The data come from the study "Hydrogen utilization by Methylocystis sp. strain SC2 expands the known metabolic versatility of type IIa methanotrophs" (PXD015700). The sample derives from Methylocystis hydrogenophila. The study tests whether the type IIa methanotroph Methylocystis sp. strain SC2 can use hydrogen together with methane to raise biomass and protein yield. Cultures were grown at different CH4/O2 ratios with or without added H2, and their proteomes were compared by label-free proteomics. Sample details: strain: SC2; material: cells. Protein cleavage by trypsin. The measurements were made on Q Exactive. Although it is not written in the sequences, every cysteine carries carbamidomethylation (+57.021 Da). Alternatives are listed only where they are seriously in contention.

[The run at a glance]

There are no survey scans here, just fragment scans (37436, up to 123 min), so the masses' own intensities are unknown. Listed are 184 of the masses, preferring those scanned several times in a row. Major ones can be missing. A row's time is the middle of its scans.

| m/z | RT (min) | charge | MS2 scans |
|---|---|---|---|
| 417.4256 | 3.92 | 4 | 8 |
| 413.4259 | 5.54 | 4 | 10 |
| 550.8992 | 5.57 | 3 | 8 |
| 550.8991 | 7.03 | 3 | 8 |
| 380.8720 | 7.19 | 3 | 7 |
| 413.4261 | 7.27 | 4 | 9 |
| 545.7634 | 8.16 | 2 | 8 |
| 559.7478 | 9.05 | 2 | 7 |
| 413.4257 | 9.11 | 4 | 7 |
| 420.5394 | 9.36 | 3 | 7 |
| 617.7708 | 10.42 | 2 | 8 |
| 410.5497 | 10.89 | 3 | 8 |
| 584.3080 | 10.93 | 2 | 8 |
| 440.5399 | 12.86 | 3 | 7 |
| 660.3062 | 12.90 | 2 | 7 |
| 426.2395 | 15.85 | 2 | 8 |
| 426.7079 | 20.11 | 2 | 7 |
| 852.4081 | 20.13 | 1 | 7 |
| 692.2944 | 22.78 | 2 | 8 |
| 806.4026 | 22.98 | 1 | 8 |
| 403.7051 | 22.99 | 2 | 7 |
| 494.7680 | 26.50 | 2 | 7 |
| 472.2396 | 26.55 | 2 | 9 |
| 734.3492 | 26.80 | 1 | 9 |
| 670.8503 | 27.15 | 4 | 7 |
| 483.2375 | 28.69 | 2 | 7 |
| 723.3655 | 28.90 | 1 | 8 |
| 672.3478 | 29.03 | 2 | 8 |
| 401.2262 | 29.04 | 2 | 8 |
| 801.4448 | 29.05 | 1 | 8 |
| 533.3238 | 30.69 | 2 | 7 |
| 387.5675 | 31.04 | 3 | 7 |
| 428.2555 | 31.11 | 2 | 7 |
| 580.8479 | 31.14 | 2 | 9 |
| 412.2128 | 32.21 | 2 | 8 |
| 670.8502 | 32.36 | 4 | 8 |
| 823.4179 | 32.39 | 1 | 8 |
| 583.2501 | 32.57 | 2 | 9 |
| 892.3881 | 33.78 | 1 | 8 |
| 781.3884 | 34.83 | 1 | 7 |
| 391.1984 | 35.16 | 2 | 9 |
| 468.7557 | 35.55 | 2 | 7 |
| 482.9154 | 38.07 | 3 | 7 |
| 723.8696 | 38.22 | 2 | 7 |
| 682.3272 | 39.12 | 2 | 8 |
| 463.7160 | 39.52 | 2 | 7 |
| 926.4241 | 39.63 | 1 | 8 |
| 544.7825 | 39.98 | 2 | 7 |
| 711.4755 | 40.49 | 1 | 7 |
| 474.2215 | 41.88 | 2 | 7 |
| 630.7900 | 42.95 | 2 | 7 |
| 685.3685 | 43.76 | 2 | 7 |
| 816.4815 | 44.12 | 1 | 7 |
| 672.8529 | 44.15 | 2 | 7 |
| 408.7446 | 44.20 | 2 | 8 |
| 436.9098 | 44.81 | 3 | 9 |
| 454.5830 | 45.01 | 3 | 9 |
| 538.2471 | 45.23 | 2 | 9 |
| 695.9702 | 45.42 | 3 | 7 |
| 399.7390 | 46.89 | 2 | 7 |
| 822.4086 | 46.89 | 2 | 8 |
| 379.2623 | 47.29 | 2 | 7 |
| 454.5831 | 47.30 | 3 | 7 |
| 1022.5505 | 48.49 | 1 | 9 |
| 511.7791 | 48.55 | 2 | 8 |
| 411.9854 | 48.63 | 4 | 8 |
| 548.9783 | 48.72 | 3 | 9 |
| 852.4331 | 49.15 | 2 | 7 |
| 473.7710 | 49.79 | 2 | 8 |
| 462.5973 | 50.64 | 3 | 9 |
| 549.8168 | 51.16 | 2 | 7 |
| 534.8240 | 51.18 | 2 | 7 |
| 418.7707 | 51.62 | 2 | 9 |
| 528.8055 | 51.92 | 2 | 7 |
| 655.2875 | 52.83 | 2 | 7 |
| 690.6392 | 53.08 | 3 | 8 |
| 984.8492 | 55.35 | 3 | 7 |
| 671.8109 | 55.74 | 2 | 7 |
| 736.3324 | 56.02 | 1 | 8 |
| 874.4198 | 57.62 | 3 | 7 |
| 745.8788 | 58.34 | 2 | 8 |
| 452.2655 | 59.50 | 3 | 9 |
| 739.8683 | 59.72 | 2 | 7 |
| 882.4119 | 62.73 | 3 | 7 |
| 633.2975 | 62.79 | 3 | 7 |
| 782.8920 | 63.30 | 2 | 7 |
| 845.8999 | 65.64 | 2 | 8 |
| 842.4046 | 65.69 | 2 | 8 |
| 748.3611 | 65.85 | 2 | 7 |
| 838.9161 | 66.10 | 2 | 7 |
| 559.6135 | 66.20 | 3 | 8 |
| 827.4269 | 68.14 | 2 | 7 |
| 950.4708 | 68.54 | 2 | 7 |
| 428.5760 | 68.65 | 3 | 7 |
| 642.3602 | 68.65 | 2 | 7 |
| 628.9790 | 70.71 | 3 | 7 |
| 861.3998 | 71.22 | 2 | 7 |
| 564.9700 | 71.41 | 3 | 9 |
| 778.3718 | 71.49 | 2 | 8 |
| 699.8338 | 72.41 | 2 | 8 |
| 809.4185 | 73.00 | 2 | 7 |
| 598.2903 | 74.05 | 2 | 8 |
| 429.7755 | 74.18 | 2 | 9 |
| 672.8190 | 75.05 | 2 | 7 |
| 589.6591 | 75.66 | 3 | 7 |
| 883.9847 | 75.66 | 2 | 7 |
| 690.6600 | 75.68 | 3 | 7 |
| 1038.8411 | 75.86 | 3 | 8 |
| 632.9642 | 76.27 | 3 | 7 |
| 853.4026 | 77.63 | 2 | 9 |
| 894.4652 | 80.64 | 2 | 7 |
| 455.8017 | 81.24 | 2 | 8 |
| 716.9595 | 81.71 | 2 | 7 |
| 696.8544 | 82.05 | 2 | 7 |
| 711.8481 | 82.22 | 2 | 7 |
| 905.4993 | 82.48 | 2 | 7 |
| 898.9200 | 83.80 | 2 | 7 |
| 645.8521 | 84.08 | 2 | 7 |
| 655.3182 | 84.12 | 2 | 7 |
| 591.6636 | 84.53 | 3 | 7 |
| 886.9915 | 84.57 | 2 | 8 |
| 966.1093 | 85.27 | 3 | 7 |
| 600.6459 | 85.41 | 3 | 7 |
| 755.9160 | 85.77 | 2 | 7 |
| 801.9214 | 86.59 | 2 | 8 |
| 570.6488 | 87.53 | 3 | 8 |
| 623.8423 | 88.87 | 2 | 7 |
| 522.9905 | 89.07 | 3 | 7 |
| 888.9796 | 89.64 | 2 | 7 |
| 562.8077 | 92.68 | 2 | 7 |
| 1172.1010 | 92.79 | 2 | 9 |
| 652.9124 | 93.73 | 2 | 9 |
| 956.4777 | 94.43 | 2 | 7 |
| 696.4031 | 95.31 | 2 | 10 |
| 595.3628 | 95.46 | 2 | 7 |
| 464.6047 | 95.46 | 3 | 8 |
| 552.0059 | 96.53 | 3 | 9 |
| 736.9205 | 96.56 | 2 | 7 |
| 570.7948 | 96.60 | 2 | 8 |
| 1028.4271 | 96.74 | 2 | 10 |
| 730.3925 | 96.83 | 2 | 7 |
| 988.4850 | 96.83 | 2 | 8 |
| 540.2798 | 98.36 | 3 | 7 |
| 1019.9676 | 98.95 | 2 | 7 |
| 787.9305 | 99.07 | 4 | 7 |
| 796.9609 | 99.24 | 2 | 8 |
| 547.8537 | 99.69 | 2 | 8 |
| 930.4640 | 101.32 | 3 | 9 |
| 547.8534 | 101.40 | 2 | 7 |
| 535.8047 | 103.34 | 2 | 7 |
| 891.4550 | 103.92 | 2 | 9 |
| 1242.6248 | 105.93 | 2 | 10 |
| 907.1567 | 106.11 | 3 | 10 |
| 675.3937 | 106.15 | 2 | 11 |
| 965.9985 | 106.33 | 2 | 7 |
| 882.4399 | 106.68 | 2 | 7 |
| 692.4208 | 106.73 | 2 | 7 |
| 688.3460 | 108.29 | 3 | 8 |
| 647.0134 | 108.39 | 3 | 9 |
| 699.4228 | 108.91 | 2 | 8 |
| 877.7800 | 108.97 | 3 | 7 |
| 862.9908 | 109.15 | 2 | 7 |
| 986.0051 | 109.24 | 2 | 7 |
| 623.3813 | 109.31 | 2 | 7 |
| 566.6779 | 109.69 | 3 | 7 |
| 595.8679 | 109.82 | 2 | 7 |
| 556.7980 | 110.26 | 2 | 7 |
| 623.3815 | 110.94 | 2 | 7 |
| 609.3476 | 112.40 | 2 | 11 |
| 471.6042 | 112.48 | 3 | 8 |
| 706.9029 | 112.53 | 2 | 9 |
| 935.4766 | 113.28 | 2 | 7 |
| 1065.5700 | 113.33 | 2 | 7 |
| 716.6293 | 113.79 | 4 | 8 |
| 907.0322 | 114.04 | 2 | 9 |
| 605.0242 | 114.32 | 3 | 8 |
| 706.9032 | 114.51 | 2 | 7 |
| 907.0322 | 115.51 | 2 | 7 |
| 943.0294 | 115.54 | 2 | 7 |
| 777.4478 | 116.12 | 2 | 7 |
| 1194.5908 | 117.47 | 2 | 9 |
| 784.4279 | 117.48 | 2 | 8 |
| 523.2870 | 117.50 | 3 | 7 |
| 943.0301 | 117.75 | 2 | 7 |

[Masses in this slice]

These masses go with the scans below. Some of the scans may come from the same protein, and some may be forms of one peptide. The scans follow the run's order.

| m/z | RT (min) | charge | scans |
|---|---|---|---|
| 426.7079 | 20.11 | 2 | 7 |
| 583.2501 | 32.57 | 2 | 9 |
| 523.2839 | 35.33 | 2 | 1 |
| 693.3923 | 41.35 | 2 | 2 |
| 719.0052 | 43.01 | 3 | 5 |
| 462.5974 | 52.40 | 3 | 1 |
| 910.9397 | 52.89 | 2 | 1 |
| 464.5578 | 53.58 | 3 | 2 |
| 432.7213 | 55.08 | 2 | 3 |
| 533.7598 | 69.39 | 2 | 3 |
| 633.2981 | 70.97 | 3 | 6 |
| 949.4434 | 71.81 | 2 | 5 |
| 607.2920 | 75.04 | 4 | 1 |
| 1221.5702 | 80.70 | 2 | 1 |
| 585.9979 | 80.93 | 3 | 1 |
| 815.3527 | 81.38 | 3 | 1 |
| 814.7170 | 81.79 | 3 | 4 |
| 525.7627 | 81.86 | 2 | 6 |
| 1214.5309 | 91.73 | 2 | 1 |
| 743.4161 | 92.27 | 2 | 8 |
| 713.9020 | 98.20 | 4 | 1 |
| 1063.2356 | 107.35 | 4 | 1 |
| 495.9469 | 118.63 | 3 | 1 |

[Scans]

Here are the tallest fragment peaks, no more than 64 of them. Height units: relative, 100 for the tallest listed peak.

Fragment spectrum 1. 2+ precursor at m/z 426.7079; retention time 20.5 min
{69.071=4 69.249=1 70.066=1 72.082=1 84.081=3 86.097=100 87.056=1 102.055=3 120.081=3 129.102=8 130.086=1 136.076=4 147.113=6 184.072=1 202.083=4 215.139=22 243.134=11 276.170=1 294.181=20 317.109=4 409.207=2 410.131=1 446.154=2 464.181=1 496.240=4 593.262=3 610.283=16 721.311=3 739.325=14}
Identified fragments: 147.113 -> y1 | 294.181 -> y2 | 409.207 -> y3 | 496.240 -> y4 | 610.283 -> y5 | 739.325 -> y6 | 243.134 -> b2 | 129.102 -> y1-H2O | 130.086 -> y1-NH3 | 276.170 -> y2-H2O | 593.262 -> y5-NH3 | 721.311 -> y6-H2O | 215.139 -> a2 | 184.072 -> int(NS-H2O) | 202.083 -> int(NS) | 317.109 -> int(NSD) | 446.154 -> int(ENSD) | 84.081 -> immonium K-NH3 | 86.097 -> immonium L/I | 87.056 -> immonium N | 102.055 -> immonium E | 120.081 -> immonium F
Potential peptides:
* IENSDFK (very strong)

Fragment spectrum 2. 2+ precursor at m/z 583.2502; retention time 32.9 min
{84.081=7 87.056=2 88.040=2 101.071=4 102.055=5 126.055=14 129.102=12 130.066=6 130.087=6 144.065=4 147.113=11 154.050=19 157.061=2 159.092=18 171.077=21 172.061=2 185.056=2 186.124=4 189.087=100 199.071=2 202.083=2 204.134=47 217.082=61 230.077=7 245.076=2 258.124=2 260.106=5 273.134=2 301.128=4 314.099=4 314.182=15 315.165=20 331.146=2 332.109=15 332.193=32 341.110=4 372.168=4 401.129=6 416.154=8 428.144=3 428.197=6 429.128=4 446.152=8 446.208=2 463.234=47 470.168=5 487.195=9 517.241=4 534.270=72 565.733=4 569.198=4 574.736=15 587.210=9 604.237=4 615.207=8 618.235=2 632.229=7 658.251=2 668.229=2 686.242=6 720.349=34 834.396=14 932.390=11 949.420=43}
Identified fragments: 147.113 -> y1 | 204.134 -> y2 | 332.193 -> y3 | 463.234 -> y4 | 534.270 -> y5 | 720.349 -> y6 | 834.396 -> y7 | 949.420 -> y8 | 217.082 -> b2 | 332.109 -> b3 | 446.152 -> b4 | 632.229 -> b5 | 129.102 -> y1-H2O | 130.087 -> y1-NH3 | 186.124 -> y2-H2O | 314.182 -> y3-H2O | 315.165 -> y3-NH3 | 446.208 -> y4-NH3 | 517.241 -> y5-NH3 | 932.390 -> y8-NH3 | 199.071 -> b2-H2O | 314.099 -> b3-H2O | 428.144 -> b4-H2O | 429.128 -> b4-NH3 | 615.207 -> b5-NH3 | 686.242 -> b6-NH3 | 189.087 -> a2 | 604.237 -> a5 | 574.736 -> precursor-NH3++ | 202.083 -> int(DN-CO) | 230.077 -> int(DN) | 245.076 -> int(ED) | 258.124 -> int(WA) | 260.106 -> int(MQ) | 273.134 -> int(NW-CO) | 301.128 -> int(NW) | 331.146 -> int(AMQ) | 372.168 -> int(NWA) | 416.154 -> int(DNW) | 487.195 -> int(DNWA) | 84.081 -> immonium K-NH3 | 87.056 -> immonium N | 88.040 -> immonium D | 101.071 -> immonium Q | 102.055 -> immonium E | 159.092 -> immonium W
Potential peptides:
* SEDNWAMQGK (very strong)

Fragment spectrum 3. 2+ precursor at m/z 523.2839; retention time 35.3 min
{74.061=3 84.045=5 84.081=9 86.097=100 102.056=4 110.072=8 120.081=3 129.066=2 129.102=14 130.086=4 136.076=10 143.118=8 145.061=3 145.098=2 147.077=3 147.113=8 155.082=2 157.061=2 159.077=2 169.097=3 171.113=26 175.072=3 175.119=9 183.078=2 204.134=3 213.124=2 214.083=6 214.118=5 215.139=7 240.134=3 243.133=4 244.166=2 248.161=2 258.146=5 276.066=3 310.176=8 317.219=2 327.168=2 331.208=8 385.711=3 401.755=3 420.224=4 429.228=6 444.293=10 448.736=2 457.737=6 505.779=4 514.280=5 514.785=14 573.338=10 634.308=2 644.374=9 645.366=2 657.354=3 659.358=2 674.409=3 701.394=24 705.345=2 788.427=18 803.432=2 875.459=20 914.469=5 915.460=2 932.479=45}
Identified fragments: 175.119 -> y1 | 331.208 -> y3 | 444.293 -> y4 | 573.338 -> y5 | 644.374 -> y6 | 701.394 -> y7 | 788.427 -> y8 | 875.459 -> y9 | 932.479 -> y10 | 171.113 -> b2 | 258.146 -> b3 | 385.711 -> y8-H2O++ | 429.228 -> y9-H2O++ | 914.469 -> y10-H2O | 915.460 -> y10-NH3 | 457.737 -> y10-H2O++ | 240.134 -> b3-H2O | 327.168 -> b4-H2O | 143.118 -> a2 | 514.280 -> precursor-H2O++ | 129.066 -> int(GA) | 145.061 -> int(GS) | 147.077 -> int(SS-CO) | 157.061 -> int(SS-H2O) | 175.072 -> int(SS) | 215.139 -> int(EL-CO) | 243.133 -> int(EL) | 84.045 -> immonium E-H2O | 86.097 -> immonium L/I | 102.056 -> immonium E
Potential peptides:
* IGSSGAELGVR (very strong)

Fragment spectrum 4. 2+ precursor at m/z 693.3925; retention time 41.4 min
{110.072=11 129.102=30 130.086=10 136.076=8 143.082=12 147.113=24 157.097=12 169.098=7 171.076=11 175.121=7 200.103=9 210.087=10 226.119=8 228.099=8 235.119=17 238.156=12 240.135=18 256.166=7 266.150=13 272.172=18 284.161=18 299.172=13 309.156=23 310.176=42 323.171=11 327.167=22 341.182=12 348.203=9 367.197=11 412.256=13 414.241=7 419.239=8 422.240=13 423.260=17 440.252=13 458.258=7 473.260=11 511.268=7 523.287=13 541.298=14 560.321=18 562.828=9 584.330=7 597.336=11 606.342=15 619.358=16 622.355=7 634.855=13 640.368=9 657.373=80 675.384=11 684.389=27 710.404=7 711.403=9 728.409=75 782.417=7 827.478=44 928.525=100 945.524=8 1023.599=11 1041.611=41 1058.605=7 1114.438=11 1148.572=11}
Identified fragments: 147.113 -> y1 | 310.176 -> y2 | 423.260 -> y3 | 560.321 -> y4 | 657.373 -> y5 | 728.409 -> y6 | 827.478 -> y7 | 414.241 -> y7++ | 928.525 -> y8 | 1041.611 -> y9 | 157.097 -> b2 | 458.258 -> b5 | 130.086 -> y1-NH3 | 1023.599 -> y9-H2O | 562.828 -> y10-H2O++ | 606.342 -> y11-H2O++ | 634.855 -> y12-H2O++ | 226.119 -> b3-H2O | 327.167 -> b4-H2O | 440.252 -> b5-H2O | 541.298 -> b6-H2O | 640.368 -> b7-H2O | 711.403 -> b8-H2O | 945.524 -> b10-H2O | 473.260 -> b10-H2O++ | 1058.605 -> b11-H2O | 129.102 -> a2 | 684.389 -> precursor-H2O++ | 169.098 -> int(AP) | 235.119 -> int(PH) | 348.203 -> int(PHI) | 419.239 -> int(APHI) | 511.268 -> int(PHIY) | 110.072 -> immonium H | 136.076 -> immonium Y
Potential peptides:
* VGSTLTVAPHIYK (very strong)

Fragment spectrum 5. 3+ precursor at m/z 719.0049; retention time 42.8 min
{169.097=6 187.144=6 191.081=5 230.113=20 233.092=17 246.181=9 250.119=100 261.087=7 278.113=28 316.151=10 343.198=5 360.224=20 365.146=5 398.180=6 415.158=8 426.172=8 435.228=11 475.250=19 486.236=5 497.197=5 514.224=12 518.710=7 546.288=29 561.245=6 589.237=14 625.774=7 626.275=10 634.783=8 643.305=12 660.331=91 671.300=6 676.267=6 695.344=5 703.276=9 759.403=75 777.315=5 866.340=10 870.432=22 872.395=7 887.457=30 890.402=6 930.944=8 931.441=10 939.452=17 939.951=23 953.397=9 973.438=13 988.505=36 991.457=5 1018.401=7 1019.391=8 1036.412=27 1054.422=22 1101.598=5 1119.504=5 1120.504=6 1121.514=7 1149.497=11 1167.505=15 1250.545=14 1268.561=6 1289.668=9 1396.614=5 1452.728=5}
Identified fragments: 246.181 -> y2 | 360.224 -> y3 | 475.250 -> y4 | 546.288 -> y5 | 660.331 -> y6 | 759.403 -> y7 | 887.457 -> y8 | 988.505 -> y9 | 1101.598 -> y10 | 1289.668 -> y12 | 1452.728 -> y13 | 939.452 -> y17++ | 278.113 -> b2 | 365.146 -> b3 | 703.276 -> b6 | 866.340 -> b7 | 1054.422 -> b9 | 1167.505 -> b10 | 1268.561 -> b11 | 634.783 -> b11++ | 1396.614 -> b12 | 343.198 -> y3-NH3 | 643.305 -> y6-NH3 | 870.432 -> y8-NH3 | 435.228 -> y8-H2O++ | 930.944 -> y17-NH3++ | 261.087 -> b2-NH3 | 1036.412 -> b9-H2O | 518.710 -> b9-H2O++ | 1149.497 -> b10-H2O | 1250.545 -> b11-H2O | 625.774 -> b11-H2O++ | 250.119 -> a2 | 230.113 -> int(TQ) | 415.158 -> int(NADN) | 426.172 -> int(SSNH) | 626.275 -> b11-H2O++ isotope | 931.441 -> y17-NH3++ isotope | 939.951 -> y17++ isotope
Potential peptides:
* NYSSNHYSTLTQVNADNVK (very strong)

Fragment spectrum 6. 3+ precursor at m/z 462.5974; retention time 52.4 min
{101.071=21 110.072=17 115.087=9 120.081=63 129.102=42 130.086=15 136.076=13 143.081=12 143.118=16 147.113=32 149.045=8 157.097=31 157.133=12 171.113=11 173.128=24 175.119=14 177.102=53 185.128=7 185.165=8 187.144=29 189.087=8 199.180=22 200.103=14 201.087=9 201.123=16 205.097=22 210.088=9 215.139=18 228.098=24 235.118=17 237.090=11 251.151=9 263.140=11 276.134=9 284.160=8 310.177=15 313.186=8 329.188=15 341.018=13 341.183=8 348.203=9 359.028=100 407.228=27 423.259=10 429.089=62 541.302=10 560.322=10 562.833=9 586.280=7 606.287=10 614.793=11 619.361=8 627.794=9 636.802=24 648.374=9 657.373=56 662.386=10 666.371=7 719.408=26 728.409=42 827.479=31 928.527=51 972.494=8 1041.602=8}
Same neutral mass as scan 4, in a different charge state, but 11 min later. The peaks in common include that scan's y2, y3, y4, y5, y6, y7, y8 and y9.
Identified fragments: 147.113 -> y1 | 310.177 -> y2 | 423.259 -> y3 | 560.322 -> y4 | 657.373 -> y5 | 329.188 -> y5++ | 728.409 -> y6 | 827.479 -> y7 | 928.527 -> y8 | 1041.602 -> y9 | 157.097 -> b2 | 130.086 -> y1-NH3 | 541.302 -> b6-H2O | 129.102 -> a2 | 348.203 -> int(PHI) | 110.072 -> immonium H | 136.076 -> immonium Y
Potential peptides:
* VGSTLTVAPHIYK (very strong)

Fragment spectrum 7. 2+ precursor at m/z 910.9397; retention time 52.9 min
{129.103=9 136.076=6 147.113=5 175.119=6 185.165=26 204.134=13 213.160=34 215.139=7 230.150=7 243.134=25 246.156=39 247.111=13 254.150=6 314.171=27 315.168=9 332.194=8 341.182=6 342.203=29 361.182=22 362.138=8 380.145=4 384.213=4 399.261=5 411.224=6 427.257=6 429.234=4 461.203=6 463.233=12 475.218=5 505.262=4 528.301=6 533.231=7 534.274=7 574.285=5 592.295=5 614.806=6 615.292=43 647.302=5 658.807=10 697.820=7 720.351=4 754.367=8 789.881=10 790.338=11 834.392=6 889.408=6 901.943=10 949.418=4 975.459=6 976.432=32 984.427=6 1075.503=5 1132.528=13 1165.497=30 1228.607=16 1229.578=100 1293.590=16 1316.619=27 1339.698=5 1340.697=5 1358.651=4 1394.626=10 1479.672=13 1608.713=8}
Compared with scan 2, the neutral mass is about 655.38 Da heavier. Recurring here: that scan's y1, y2, y3, y4, y5, y6, y7 and y8.
Identified fragments: 147.113 -> y1 | 204.134 -> y2 | 332.194 -> y3 | 463.233 -> y4 | 534.274 -> y5 | 720.351 -> y6 | 834.392 -> y7 | 949.418 -> y8 | 475.218 -> y8++ | 1165.497 -> y10 | 1293.590 -> y11 | 647.302 -> y11++ | 1394.626 -> y12 | 697.820 -> y12++ | 754.367 -> y13++ | 789.881 -> y14++ | 243.134 -> b2 | 314.171 -> b3 | 427.257 -> b4 | 528.301 -> b5 | 1358.651 -> b12 | 129.103 -> y1-H2O | 315.168 -> y3-NH3 | 215.139 -> a2 | 399.261 -> a4 | 901.943 -> precursor-H2O++
Potential peptides:
* LEALTKSEDNWAMQGK (strong)

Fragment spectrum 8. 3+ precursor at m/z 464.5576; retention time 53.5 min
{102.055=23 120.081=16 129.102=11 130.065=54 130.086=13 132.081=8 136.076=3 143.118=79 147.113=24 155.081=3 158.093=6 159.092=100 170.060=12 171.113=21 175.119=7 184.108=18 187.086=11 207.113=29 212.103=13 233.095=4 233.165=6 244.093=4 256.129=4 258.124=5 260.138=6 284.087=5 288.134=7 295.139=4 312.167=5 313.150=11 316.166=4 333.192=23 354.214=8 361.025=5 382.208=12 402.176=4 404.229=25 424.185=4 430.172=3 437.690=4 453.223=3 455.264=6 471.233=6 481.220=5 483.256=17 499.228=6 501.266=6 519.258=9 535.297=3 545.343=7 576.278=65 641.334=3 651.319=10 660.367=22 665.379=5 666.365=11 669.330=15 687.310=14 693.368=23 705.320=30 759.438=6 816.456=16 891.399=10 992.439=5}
Identified fragments: 147.113 -> y1 | 333.192 -> y2 | 404.229 -> y3 | 519.258 -> y4 | 576.278 -> y5 | 705.320 -> y6 | 891.399 -> y7 | 992.439 -> y8 | 171.113 -> b2 | 501.266 -> b6 | 129.102 -> y1-H2O | 130.086 -> y1-NH3 | 316.166 -> y2-NH3 | 687.310 -> y6-H2O | 437.690 -> y7-NH3++ | 382.208 -> b5-H2O | 483.256 -> b6-H2O | 669.330 -> b7-H2O | 143.118 -> a2 | 244.093 -> int(GDA) | 258.124 -> int(AW) | 260.138 -> int(TW-CO) | 288.134 -> int(TW) | 430.172 -> int(GDAW) | 102.055 -> immonium E | 159.092 -> immonium W
Potential peptides:
* GLGTATWEGDAWK (very strong)

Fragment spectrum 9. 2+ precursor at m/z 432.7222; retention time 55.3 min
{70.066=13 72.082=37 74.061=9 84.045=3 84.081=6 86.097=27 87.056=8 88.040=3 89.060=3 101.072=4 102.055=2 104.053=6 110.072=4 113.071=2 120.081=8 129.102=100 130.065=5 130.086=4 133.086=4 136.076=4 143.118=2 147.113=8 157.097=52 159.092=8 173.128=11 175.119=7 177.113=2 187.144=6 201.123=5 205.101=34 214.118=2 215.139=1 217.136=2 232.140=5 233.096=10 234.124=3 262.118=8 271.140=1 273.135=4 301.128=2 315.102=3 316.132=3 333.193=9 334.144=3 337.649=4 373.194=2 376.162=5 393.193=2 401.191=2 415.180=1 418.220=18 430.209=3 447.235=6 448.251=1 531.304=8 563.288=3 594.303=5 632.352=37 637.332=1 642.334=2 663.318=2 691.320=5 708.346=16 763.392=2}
Identified fragments: 175.119 -> y1 | 232.140 -> y2 | 418.220 -> y3 | 531.304 -> y4 | 632.352 -> y5 | 763.392 -> y6 | 233.096 -> b2 | 334.144 -> b3 | 401.191 -> y3-NH3 | 373.194 -> y6-H2O++ | 316.132 -> b3-H2O | 74.061 -> a1 | 205.101 -> a2 | 86.097 -> immonium L/I | 104.053 -> immonium M | 159.092 -> immonium W
Potential peptides:
* TMTIWGR (very strong)

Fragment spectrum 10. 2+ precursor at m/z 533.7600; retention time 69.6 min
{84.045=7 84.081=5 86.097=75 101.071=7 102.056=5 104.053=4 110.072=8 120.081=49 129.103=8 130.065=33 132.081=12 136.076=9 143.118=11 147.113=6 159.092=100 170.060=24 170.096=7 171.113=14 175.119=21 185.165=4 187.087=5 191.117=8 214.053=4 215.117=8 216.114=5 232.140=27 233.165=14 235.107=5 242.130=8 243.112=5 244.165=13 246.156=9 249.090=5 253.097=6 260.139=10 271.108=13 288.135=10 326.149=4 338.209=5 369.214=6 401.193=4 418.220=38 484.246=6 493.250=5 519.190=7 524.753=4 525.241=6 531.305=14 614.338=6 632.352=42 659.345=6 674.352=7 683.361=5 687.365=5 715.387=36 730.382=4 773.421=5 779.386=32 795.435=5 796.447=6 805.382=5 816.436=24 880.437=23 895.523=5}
Relative to scan 9, this peptide measures about 202.08 Da heavier. Recurring here: scan 9's y1, y2, y3, y4 and y5.
Identified fragments: 175.119 -> y1 | 232.140 -> y2 | 418.220 -> y3 | 531.305 -> y4 | 632.352 -> y5 | 779.386 -> y6 | 880.437 -> y7 | 288.135 -> b2 | 215.117 -> y2-NH3 | 401.193 -> y3-NH3 | 614.338 -> y5-H2O | 715.387 -> y6-CH4SO | 816.436 -> y7-CH4SO | 260.139 -> a2 | 524.753 -> precursor-H2O++ | 249.090 -> int(TM(+15.99)) | 86.097 -> immonium L/I | 104.053 -> immonium M | 159.092 -> immonium W
Potential peptides:
* WTM(+15.99)TIWGR (very strong)

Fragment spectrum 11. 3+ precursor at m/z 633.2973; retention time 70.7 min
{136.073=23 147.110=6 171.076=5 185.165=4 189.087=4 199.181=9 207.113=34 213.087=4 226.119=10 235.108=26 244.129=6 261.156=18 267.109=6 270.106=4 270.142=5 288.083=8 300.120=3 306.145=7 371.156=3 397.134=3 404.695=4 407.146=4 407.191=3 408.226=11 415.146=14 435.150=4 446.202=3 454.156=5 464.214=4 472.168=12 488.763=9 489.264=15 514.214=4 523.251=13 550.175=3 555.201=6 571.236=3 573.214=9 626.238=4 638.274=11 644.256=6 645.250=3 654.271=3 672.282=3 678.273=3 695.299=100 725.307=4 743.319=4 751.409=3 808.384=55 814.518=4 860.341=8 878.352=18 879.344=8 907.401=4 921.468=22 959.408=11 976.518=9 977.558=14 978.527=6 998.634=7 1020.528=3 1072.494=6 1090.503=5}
Identified fragments: 147.110 -> y1 | 261.156 -> y2 | 408.226 -> y3 | 523.251 -> y4 | 638.274 -> y5 | 695.299 -> y6 | 808.384 -> y7 | 404.695 -> y7++ | 921.468 -> y8 | 1020.528 -> y9 | 235.108 -> b2 | 306.145 -> b3 | 407.191 -> b4 | 464.214 -> b5 | 878.352 -> b9 | 1090.503 -> b11 | 244.129 -> y2-NH3 | 678.273 -> y6-NH3 | 446.202 -> b5-H2O | 860.341 -> b9-H2O | 959.408 -> b10-H2O | 1072.494 -> b11-H2O | 207.113 -> a2 | 213.087 -> int(PD) | 288.083 -> int(GDD) | 300.120 -> int(PDS) | 371.156 -> int(TGPD) | 415.146 -> int(PDSD) | 435.150 -> int(GDDF) | 514.214 -> int(PDSDV) | 136.073 -> immonium Y
Potential peptides:
* AYATGPDSDVLIGDDFNK (very strong)

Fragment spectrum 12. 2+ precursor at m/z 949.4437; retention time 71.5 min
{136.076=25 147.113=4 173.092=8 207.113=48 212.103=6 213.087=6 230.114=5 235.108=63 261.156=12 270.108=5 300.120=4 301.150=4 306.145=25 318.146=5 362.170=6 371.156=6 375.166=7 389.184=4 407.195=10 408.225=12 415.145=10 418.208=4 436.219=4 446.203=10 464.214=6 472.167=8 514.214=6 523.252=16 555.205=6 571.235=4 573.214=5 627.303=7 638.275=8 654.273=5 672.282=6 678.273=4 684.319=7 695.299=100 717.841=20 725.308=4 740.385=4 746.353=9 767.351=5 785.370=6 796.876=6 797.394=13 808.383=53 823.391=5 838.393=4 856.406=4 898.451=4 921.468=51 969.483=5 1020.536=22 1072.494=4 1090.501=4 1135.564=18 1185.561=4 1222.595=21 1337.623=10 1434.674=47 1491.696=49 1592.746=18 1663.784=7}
Same neutral mass as scan 11, in a different charge state. Shared peaks include scan 11's y2, y3, y4, y5, y6, y7, y8 and y9.
Identified fragments: 147.113 -> y1 | 261.156 -> y2 | 408.225 -> y3 | 523.252 -> y4 | 638.275 -> y5 | 695.299 -> y6 | 808.383 -> y7 | 921.468 -> y8 | 1020.536 -> y9 | 1135.564 -> y10 | 1222.595 -> y11 | 1337.623 -> y12 | 1434.674 -> y13 | 717.841 -> y13++ | 1491.696 -> y14 | 746.353 -> y14++ | 1592.746 -> y15 | 796.876 -> y15++ | 1663.784 -> y16 | 235.108 -> b2 | 306.145 -> b3 | 407.195 -> b4 | 464.214 -> b5 | 1090.501 -> b11 | 678.273 -> y6-NH3 | 823.391 -> y16-H2O++ | 389.184 -> b4-H2O | 446.203 -> b5-H2O | 1072.494 -> b11-H2O | 207.113 -> a2 | 436.219 -> a5 | 173.092 -> int(AT) | 212.103 -> int(ATG-H2O) | 213.087 -> int(PD) | 230.114 -> int(ATG) | 270.108 -> int(GPD) | 300.120 -> int(PDS) | 371.156 -> int(TGPD) | 415.145 -> int(PDSD) | 514.214 -> int(PDSDV) | 627.303 -> int(PDSDVL) | 136.076 -> immonium Y
Potential peptides:
* AYATGPDSDVLIGDDFNK (very strong)

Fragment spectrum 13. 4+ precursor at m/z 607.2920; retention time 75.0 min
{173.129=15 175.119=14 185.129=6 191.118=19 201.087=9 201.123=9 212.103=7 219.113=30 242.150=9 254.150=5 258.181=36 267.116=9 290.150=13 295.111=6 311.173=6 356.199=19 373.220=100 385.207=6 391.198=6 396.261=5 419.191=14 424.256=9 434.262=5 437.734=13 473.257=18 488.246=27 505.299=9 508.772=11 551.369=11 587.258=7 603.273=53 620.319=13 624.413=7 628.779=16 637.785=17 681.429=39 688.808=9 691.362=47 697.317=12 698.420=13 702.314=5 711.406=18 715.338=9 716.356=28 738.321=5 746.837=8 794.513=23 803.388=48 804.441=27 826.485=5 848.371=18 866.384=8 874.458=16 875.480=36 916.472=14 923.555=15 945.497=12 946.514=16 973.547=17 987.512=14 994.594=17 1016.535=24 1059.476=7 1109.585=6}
Identified fragments: 175.119 -> y1 | 373.220 -> y3 | 488.246 -> y4 | 803.388 -> y7 | 916.472 -> y8 | 987.512 -> y9 | 295.111 -> b2 | 866.384 -> b7 | 848.371 -> b7-H2O | 1059.476 -> b9-H2O | 587.258 -> b10-H2O++ | 637.785 -> b11-H2O++ | 746.837 -> b13-H2O++ | 267.116 -> a2
Potential peptides:
* MYVHTSFPNNTFALDLSDPTR (strong)

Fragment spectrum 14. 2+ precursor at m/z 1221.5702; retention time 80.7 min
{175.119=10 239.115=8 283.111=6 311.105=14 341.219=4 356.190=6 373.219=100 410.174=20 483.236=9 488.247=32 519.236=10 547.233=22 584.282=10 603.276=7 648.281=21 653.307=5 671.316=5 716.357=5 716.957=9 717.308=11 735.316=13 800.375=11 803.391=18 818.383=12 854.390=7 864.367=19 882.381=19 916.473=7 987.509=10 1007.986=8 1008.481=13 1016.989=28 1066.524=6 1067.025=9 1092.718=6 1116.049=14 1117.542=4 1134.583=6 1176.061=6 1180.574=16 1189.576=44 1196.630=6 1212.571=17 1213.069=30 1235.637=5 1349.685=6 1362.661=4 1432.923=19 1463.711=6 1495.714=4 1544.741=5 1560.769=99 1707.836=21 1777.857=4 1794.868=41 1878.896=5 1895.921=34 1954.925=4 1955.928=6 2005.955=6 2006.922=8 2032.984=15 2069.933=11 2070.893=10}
Against scan 13, the neutral mass is about 15.99 Da heavier. Recurring here: that scan's y1, y3, y4, y7, y8 and y9. Moved by the same mass: scan 13's b2 to 311.105, b7 to 882.381.
Identified fragments: 175.119 -> y1 | 373.219 -> y3 | 488.247 -> y4 | 803.391 -> y7 | 916.473 -> y8 | 987.509 -> y9 | 1134.583 -> y10 | 1235.637 -> y11 | 1349.685 -> y12 | 1463.711 -> y13 | 1560.769 -> y14 | 1707.836 -> y15 | 1794.868 -> y16 | 1895.921 -> y17 | 2032.984 -> y18 | 1016.989 -> y18++ | 1066.524 -> y19++ | 311.105 -> b2 | 410.174 -> b3 | 547.233 -> b4 | 648.281 -> b5 | 735.316 -> b6 | 882.381 -> b7 | 1954.925 -> b17 | 2069.933 -> b18 | 356.190 -> y3-NH3 | 1117.542 -> y10-NH3 | 1777.857 -> y16-NH3 | 1878.896 -> y17-NH3 | 1007.986 -> y18-H2O++ | 1008.481 -> y18-NH3++ | 483.236 -> b4-CH4SO | 584.282 -> b5-CH4SO | 671.316 -> b6-CH4SO | 717.308 -> b6-H2O | 818.383 -> b7-CH4SO | 864.367 -> b7-H2O | 283.111 -> a2 | 519.236 -> a4 | 854.390 -> a7 | 1189.576 -> precursor-CH4SO++ | 1212.571 -> precursor-H2O++ | 1213.069 -> precursor-NH3++ | 239.115 -> int(HT) | 1067.025 -> y19++ isotope | 1955.928 -> b17 isotope
Potential peptides:
* M(+15.99)YVHTSFPNNTFALDLSDPTR (very strong)

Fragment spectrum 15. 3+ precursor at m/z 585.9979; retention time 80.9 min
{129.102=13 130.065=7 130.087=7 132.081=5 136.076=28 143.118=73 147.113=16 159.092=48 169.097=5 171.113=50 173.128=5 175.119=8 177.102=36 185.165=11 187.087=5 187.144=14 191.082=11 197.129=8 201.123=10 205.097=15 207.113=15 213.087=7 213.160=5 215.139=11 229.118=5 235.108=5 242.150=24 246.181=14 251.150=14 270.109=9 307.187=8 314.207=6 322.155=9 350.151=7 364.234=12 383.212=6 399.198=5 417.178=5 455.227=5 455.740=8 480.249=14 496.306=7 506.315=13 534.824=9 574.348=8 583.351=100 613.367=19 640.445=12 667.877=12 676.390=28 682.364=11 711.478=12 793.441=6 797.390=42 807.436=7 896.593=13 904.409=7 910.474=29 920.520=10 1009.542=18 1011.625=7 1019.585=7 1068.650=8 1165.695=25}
Identified fragments: 147.113 -> y1 | 246.181 -> y2 | 640.445 -> y6 | 711.478 -> y7 | 896.593 -> y9 | 1011.625 -> y10 | 506.315 -> y10++ | 1068.650 -> y11 | 534.824 -> y11++ | 1165.695 -> y12 | 583.351 -> y12++ | 676.390 -> y13++ | 793.441 -> y15++ | 171.113 -> b2 | 242.150 -> b3 | 129.102 -> y1-H2O | 130.087 -> y1-NH3 | 574.348 -> y12-H2O++ | 667.877 -> y13-NH3++ | 143.118 -> a2 | 169.097 -> int(AP) | 185.165 -> int(IV-CO) | 207.113 -> int(AY-CO) | 213.160 -> int(IV) | 235.108 -> int(AY) | 270.109 -> int(PGD) | 322.155 -> int(YW-CO) | 350.151 -> int(YW) | 455.227 -> int(PGDGK) | 136.076 -> immonium Y | 159.092 -> immonium W
Potential peptides:
* GLAYWPGDGKAPALIVK (very strong)

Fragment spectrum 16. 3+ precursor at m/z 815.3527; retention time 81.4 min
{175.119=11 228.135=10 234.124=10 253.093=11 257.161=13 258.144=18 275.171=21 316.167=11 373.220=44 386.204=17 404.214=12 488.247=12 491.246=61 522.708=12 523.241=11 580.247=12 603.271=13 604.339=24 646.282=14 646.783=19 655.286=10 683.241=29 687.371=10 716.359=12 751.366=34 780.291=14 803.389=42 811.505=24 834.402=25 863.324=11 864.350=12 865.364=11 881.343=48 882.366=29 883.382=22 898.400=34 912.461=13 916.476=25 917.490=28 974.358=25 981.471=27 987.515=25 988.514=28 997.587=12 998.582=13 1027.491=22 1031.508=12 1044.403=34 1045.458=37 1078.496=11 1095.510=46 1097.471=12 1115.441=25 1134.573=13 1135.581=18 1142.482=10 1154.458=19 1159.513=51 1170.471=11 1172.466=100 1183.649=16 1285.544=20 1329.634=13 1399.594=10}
Identified fragments: 275.171 -> y2 | 404.214 -> y3 | 491.246 -> y4 | 751.366 -> y6 | 898.400 -> y7 | 1045.458 -> y8 | 523.241 -> y8++ | 1159.513 -> y9 | 1329.634 -> y11 | 881.343 -> b7 | 1044.403 -> b8 | 522.708 -> b8++ | 1115.441 -> b9 | 1172.466 -> b10 | 1285.544 -> b11 | 1399.594 -> b12 | 257.161 -> y2-H2O | 258.144 -> y2-NH3 | 386.204 -> y3-H2O | 687.371 -> y6-CH4SO | 834.402 -> y7-CH4SO | 981.471 -> y8-CH4SO | 1095.510 -> y9-CH4SO | 1142.482 -> y9-NH3 | 863.324 -> b7-H2O | 1154.458 -> b10-H2O | 228.135 -> int(IN) | 253.093 -> int(HD) | 780.291 -> int(PHDEWD)
Potential peptides:
* TPHDEWDYAGINFM(+15.99)M(+15.99)LSEQK (very strong)
Probable co-eluting peptide: M(+15.99)YVHTSFPNNTFALDLSDPTR [z=3] - 175.119 -> y1 | 373.220 -> y3 | 488.247 -> y4 | 803.389 -> y7 | 916.476 -> y8 | 987.515 -> y9 | 1134.573 -> y10

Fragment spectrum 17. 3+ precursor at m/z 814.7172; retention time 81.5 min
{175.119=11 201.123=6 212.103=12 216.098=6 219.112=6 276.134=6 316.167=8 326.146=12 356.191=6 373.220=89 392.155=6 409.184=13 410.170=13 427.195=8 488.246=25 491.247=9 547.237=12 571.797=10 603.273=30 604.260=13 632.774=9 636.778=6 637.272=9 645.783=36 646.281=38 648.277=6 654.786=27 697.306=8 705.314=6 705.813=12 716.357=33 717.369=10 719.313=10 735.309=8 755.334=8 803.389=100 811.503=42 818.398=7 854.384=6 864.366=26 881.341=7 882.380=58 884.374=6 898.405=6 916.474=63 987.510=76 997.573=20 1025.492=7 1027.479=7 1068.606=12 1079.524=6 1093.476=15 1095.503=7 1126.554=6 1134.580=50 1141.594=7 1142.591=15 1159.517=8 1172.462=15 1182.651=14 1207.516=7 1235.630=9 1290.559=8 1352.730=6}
Same neutral mass as scan 14, at another charge. Shared peaks include scan 14's y1, y3, y4, y7, y8, y9, y10 and y11.
Identified fragments: 175.119 -> y1 | 373.220 -> y3 | 488.246 -> y4 | 803.389 -> y7 | 916.474 -> y8 | 987.510 -> y9 | 1134.580 -> y10 | 1235.630 -> y11 | 410.170 -> b3 | 547.237 -> b4 | 648.277 -> b5 | 735.309 -> b6 | 882.380 -> b7 | 1093.476 -> b9 | 1207.516 -> b10 | 604.260 -> b10++ | 654.786 -> b11++ | 356.191 -> y3-NH3 | 864.366 -> b7-H2O | 1290.559 -> b11-H2O | 645.783 -> b11-H2O++ | 646.281 -> b11-NH3++ | 719.313 -> b12-H2O++ | 755.334 -> b13-NH3++ | 854.384 -> a7 | 201.123 -> int(LS) | 212.103 -> int(PN) | 216.098 -> int(NT) | 219.112 -> int(FA) | 326.146 -> int(HTS) | 427.195 -> int(PNNT)
Potential peptides:
* M(+15.99)YVHTSFPNNTFALDLSDPTR (very strong)
Probable co-eluting peptide: TPHDEWDYAGINFM(+15.99)M(+15.99)LSEQK [z=3] - 491.247 -> y4 | 881.341 -> b7 | 898.405 -> y7 | 1159.517 -> y9 | 1172.462 -> b10

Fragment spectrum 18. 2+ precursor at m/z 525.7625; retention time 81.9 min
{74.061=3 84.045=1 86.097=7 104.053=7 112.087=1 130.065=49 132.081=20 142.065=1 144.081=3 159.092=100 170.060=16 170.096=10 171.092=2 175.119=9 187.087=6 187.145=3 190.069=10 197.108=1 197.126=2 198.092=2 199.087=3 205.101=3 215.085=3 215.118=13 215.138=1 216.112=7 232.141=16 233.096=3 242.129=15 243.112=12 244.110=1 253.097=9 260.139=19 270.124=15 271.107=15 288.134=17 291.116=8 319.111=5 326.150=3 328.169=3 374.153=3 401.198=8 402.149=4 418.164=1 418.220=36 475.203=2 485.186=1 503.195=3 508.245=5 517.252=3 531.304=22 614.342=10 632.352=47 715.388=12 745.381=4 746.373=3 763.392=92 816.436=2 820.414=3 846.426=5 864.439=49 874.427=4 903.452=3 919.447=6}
Relative to scan 10, the neutral mass is about 15.99 Da lighter. Recurring here: that scan's b2, y1, y2, y3, y4 and y5. Moved by the same mass: scan 10's y6 to 763.392, y7 to 864.439.
Identified fragments: 175.119 -> y1 | 232.141 -> y2 | 418.220 -> y3 | 531.304 -> y4 | 632.352 -> y5 | 763.392 -> y6 | 864.439 -> y7 | 288.134 -> b2 | 614.342 -> y5-H2O | 745.381 -> y6-H2O | 846.426 -> y7-H2O | 270.124 -> b2-H2O | 260.139 -> a2 | 517.252 -> precursor-NH3++ | 187.145 -> int(TI-CO) | 205.101 -> int(TM-CO) | 215.085 -> int(TM-H2O) | 215.138 -> int(TI) | 216.112 -> int(WG-CO) | 233.096 -> int(TM) | 244.110 -> int(WG) | 74.061 -> immonium T | 86.097 -> immonium L/I | 104.053 -> immonium M | 112.087 -> immonium R-NH3 | 159.092 -> immonium W
Potential peptides:
* WTMTIWGR (very strong)

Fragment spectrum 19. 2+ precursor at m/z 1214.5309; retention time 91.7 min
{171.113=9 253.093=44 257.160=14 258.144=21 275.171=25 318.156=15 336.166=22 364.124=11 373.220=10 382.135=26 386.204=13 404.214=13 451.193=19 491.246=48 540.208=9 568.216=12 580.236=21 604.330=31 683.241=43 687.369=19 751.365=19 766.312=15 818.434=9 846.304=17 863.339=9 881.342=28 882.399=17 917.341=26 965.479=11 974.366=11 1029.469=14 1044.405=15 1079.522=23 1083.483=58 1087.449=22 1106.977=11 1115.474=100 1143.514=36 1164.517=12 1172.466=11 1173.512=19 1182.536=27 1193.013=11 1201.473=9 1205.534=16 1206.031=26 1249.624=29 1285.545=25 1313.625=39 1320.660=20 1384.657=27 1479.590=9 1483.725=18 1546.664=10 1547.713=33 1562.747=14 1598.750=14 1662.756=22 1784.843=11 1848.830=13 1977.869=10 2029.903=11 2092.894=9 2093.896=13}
Relative to scan 16, the neutral mass is about 15.99 Da lighter. The peaks in common include scan 16's b7, b8, b10, b11, y2, y3, y4 and y6. Moved by the same mass: scan 16's y7 to 882.399, y8 to 1029.469, y9 to 1143.514, y11 to 1313.625.
Identified fragments: 275.171 -> y2 | 404.214 -> y3 | 491.246 -> y4 | 604.330 -> y5 | 751.365 -> y6 | 882.399 -> y7 | 1029.469 -> y8 | 1143.514 -> y9 | 1313.625 -> y11 | 1384.657 -> y12 | 1547.713 -> y13 | 1662.756 -> y14 | 1848.830 -> y15 | 1977.869 -> y16 | 2092.894 -> y17 | 1115.474 -> y18++ | 336.166 -> b3 | 451.193 -> b4 | 580.236 -> b5 | 766.312 -> b6 | 881.342 -> b7 | 1044.405 -> b8 | 1172.466 -> b10 | 1285.545 -> b11 | 1546.664 -> b13 | 257.160 -> y2-H2O | 258.144 -> y2-NH3 | 386.204 -> y3-H2O | 687.369 -> y6-CH4SO | 965.479 -> y8-CH4SO | 1079.522 -> y9-CH4SO | 1249.624 -> y11-CH4SO | 1320.660 -> y12-CH4SO | 1483.725 -> y13-CH4SO | 1598.750 -> y14-CH4SO | 1083.483 -> y18-CH4SO++ | 1106.977 -> y18-NH3++ | 318.156 -> b3-H2O | 863.339 -> b7-H2O | 171.113 -> a2 | 1182.536 -> precursor-CH4SO++ | 1205.534 -> precursor-H2O++ | 253.093 -> int(HD) | 364.124 -> int(HDE-H2O) | 382.135 -> int(HDE) | 568.216 -> int(HDEW) | 1206.031 -> precursor-H2O++ isotope | 2093.896 -> y17 isotope
Potential peptides:
* TPHDEWDYAGINFMM(+15.99)LSEQK (strong)

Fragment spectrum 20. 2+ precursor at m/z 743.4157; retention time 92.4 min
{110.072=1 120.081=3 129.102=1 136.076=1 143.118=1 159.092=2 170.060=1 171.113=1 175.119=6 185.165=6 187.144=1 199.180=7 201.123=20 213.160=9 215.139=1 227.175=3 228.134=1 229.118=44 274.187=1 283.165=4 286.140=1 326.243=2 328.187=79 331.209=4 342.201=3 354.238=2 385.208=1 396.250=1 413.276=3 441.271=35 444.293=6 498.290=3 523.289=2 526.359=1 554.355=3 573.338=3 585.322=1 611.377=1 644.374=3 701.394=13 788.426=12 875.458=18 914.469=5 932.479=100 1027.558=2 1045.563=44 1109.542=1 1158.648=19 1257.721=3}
Compared with scan 3, the neutral mass is about 440.26 Da heavier. Recurring here: scan 3's y3, y4, y5, y6, y7, y8, y9 and y10. Moved by the same mass: that scan's b2 to 611.377 (b6 here).
Identified fragments: 175.119 -> y1 | 274.187 -> y2 | 331.209 -> y3 | 444.293 -> y4 | 573.338 -> y5 | 644.374 -> y6 | 701.394 -> y7 | 788.426 -> y8 | 875.458 -> y9 | 932.479 -> y10 | 1045.563 -> y11 | 523.289 -> y11++ | 1158.648 -> y12 | 1257.721 -> y13 | 229.118 -> b2 | 328.187 -> b3 | 441.271 -> b4 | 554.355 -> b5 | 611.377 -> b6 | 914.469 -> y10-H2O | 1027.558 -> y11-H2O | 201.123 -> a2 | 413.276 -> a4 | 526.359 -> a5 | 143.118 -> int(IG-CO) | 171.113 -> int(IG) | 185.165 -> int(IV-CO) | 199.180 -> int(LI-CO) | 213.160 -> int(IV) | 227.175 -> int(LI) | 326.243 -> int(IVL)
Potential peptides:
* DIVLIGSSGAELGVR (very strong)

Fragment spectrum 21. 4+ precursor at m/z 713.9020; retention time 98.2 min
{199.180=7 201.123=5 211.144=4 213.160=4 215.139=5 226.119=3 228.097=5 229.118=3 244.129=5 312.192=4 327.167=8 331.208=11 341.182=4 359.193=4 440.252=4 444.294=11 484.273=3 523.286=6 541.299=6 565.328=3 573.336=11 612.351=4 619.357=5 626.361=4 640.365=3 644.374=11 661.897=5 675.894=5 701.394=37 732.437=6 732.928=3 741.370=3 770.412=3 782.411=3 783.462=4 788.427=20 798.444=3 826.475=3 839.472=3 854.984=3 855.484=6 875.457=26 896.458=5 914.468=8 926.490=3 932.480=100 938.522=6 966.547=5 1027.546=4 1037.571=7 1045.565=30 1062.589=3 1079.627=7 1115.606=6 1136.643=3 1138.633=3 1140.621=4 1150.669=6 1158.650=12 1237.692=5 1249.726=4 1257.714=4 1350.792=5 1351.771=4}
Relative to scan 20, this peptide measures about 1366.76 Da heavier. Recurring here: scan 20's y7, y8, y9, y10, y11, y11++, y12 and y13.
Identified fragments: 331.208 -> y3 | 444.294 -> y4 | 573.336 -> y5 | 644.374 -> y6 | 701.394 -> y7 | 788.427 -> y8 | 875.457 -> y9 | 932.480 -> y10 | 1045.565 -> y11 | 523.286 -> y11++ | 1158.650 -> y12 | 1257.714 -> y13 | 1062.589 -> y20++ | 244.129 -> b3 | 826.475 -> b9 | 798.444 -> b15++ | 626.361 -> y6-H2O | 770.412 -> y8-H2O | 914.468 -> y10-H2O | 1027.546 -> y11-H2O | 1138.633 -> y22-H2O++ | 226.119 -> b3-H2O | 327.167 -> b4-H2O | 440.252 -> b5-H2O | 541.299 -> b6-H2O | 640.365 -> b7-H2O | 839.472 -> b16-NH3++ | 201.123 -> int(TV) | 213.160 -> int(IV) | 215.139 -> int(TL) | 229.118 -> int(DI) | 359.193 -> int(GSTL)
Potential peptides:
* VGSTLTVAPHIYKDIVLIGSSGAELGVR (very strong)

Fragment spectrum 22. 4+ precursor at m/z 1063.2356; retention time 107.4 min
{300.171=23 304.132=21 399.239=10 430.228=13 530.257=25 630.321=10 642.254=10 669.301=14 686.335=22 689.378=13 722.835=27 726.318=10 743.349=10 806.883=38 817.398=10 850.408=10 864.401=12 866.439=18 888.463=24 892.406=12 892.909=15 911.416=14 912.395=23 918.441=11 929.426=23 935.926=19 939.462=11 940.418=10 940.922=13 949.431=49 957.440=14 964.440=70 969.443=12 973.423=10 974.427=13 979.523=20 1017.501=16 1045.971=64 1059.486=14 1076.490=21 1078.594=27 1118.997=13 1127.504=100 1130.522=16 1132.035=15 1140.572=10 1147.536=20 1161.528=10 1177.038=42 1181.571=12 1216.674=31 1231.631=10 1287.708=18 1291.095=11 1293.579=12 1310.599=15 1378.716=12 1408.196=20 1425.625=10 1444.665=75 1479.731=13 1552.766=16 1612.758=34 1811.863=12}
Identified fragments: 530.257 -> y5 | 817.398 -> y7 | 918.441 -> y8 | 1161.528 -> y10 | 1444.665 -> y12 | 722.835 -> y12++ | 1612.758 -> y14 | 806.883 -> y14++ | 892.406 -> y16++ | 935.926 -> y17++ | 964.440 -> y18++ | 1045.971 -> y19++ | 1127.504 -> y20++ | 1177.038 -> y21++ | 686.335 -> b7 | 743.349 -> b8 | 929.426 -> b9 | 1076.490 -> b10 | 1147.536 -> b11 | 1310.599 -> b12 | 1425.625 -> b13 | 1118.997 -> y20-NH3++ | 669.301 -> b7-NH3 | 726.318 -> b8-NH3 | 911.416 -> b9-H2O | 912.395 -> b9-NH3 | 1059.486 -> b10-NH3 | 1130.522 -> b11-NH3 | 1293.579 -> b12-NH3 | 892.909 -> y16++ isotope
Potential peptides:
* IGGGTNWGWFAYDSGTNLVYYGSGNPAPWNETMRPGDNK (very strong)

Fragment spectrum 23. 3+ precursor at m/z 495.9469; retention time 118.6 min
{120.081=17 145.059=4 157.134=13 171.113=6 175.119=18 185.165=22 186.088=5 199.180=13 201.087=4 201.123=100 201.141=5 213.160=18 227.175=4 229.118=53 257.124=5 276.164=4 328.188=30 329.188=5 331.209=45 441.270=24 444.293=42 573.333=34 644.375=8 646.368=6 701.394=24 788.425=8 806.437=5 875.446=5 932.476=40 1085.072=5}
The same neutral mass as scan 20, in a different charge state, but 26 min later. Shared peaks include that scan's y1, y3, y4, y5, y6, y7, y8 and y10.
Identified fragments: 175.119 -> y1 | 331.209 -> y3 | 444.293 -> y4 | 573.333 -> y5 | 644.375 -> y6 | 701.394 -> y7 | 788.425 -> y8 | 932.476 -> y10 | 229.118 -> b2 | 328.188 -> b3 | 441.270 -> b4 | 201.123 -> a2 | 145.059 -> int(GS) | 171.113 -> int(IG) | 185.165 -> int(IV-CO) | 199.180 -> int(LI-CO) | 201.087 -> int(AE) | 213.160 -> int(IV) | 227.175 -> int(LI)
Potential peptides:
* DIVLIGSSGAELGVR (very strong)

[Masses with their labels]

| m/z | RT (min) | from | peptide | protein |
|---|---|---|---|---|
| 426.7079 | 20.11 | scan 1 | IENSDFK | PQQ-dependent dehydrogenase, methanol/ethanol family (A0A3G8M8T1) |
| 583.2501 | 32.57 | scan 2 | SEDNWAMQGK | PQQ-dependent dehydrogenase, methanol/ethanol family (A0A3G8M8T1) |
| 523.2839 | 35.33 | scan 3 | IGSSGAELGVR | PQQ-dependent dehydrogenase, methanol/ethanol family (A0A3G8M8T1) |
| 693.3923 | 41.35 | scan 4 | VGSTLTVAPHIYK | PQQ-dependent dehydrogenase, methanol/ethanol family (A0A3G8M8T1) |
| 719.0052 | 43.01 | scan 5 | NYSSNHYSTLTQVNADNVK | PQQ-dependent dehydrogenase, methanol/ethanol family (A0A3G8M8T1) |
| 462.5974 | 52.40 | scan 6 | VGSTLTVAPHIYK | PQQ-dependent dehydrogenase, methanol/ethanol family (A0A3G8M8T1) |
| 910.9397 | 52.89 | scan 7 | LEALTKSEDNWAMQGK | PQQ-dependent dehydrogenase, methanol/ethanol family (A0A3G8M8T1) |
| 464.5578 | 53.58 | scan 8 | GLGTATWEGDAWK | PQQ-dependent dehydrogenase, methanol/ethanol family (A0A3G8M8T1) |
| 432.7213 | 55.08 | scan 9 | TMTIWGR | PQQ-dependent dehydrogenase, methanol/ethanol family (A0A3G8M8T1) |
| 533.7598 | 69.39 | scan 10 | WTM(+15.99)TIWGR | PQQ-dependent dehydrogenase, methanol/ethanol family (A0A3G8M8T1) |
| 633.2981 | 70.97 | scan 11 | AYATGPDSDVLIGDDFNK | PQQ-dependent dehydrogenase, methanol/ethanol family (A0A3G8M8T1) |
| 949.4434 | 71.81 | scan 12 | AYATGPDSDVLIGDDFNK | PQQ-dependent dehydrogenase, methanol/ethanol family (A0A3G8M8T1) |
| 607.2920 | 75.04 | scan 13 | MYVHTSFPNNTFALDLSDPTR | a variant or close relative of PQQ-dependent dehydrogenase, methanol/ethanol family (A0A3G8M8T1) |
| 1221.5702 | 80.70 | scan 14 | M(+15.99)YVHTSFPNNTFALDLSDPTR | a variant or close relative of PQQ-dependent dehydrogenase, methanol/ethanol family (A0A3G8M8T1) |
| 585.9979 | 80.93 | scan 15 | GLAYWPGDGKAPALIVK | PQQ-dependent dehydrogenase, methanol/ethanol family (A0A3G8M8T1) |
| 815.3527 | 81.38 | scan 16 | TPHDEWDYAGINFM(+15.99)M(+15.99)LSEQK | PQQ-dependent dehydrogenase, methanol/ethanol family (A0A3G8M8T1) |
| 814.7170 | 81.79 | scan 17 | M(+15.99)YVHTSFPNNTFALDLSDPTR | a variant or close relative of PQQ-dependent dehydrogenase, methanol/ethanol family (A0A3G8M8T1) |
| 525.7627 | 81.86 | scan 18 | WTMTIWGR | PQQ-dependent dehydrogenase, methanol/ethanol family (A0A3G8M8T1) |
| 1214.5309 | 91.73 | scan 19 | TPHDEWDYAGINFMM(+15.99)LSEQK | PQQ-dependent dehydrogenase, methanol/ethanol family (A0A3G8M8T1) |
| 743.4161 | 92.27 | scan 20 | DIVLIGSSGAELGVR | PQQ-dependent dehydrogenase, methanol/ethanol family (A0A3G8M8T1) |
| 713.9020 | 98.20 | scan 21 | VGSTLTVAPHIYKDIVLIGSSGAELGVR | PQQ-dependent dehydrogenase, methanol/ethanol family (A0A3G8M8T1) |
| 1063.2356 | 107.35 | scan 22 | IGGGTNWGWFAYDSGTNLVYYGSGNPAPWNETMRPGDNK | PQQ-dependent dehydrogenase, methanol/ethanol family (A0A3G8M8T1) |
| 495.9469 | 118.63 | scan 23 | DIVLIGSSGAELGVR | PQQ-dependent dehydrogenase, methanol/ethanol family (A0A3G8M8T1) |

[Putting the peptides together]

- Scans 1, 2, 3, 4, 5, 6, 7, 8, 9, 10, 11, 12, 13, 14, 15, 16, 17, 18, 19, 20, 21, 22 and 23: 16 peptides of PQQ-dependent dehydrogenase, methanol/ethanol family (EHO51_16425, A0A3G8M8T1, Methylocystis rosea) or of its close relatives.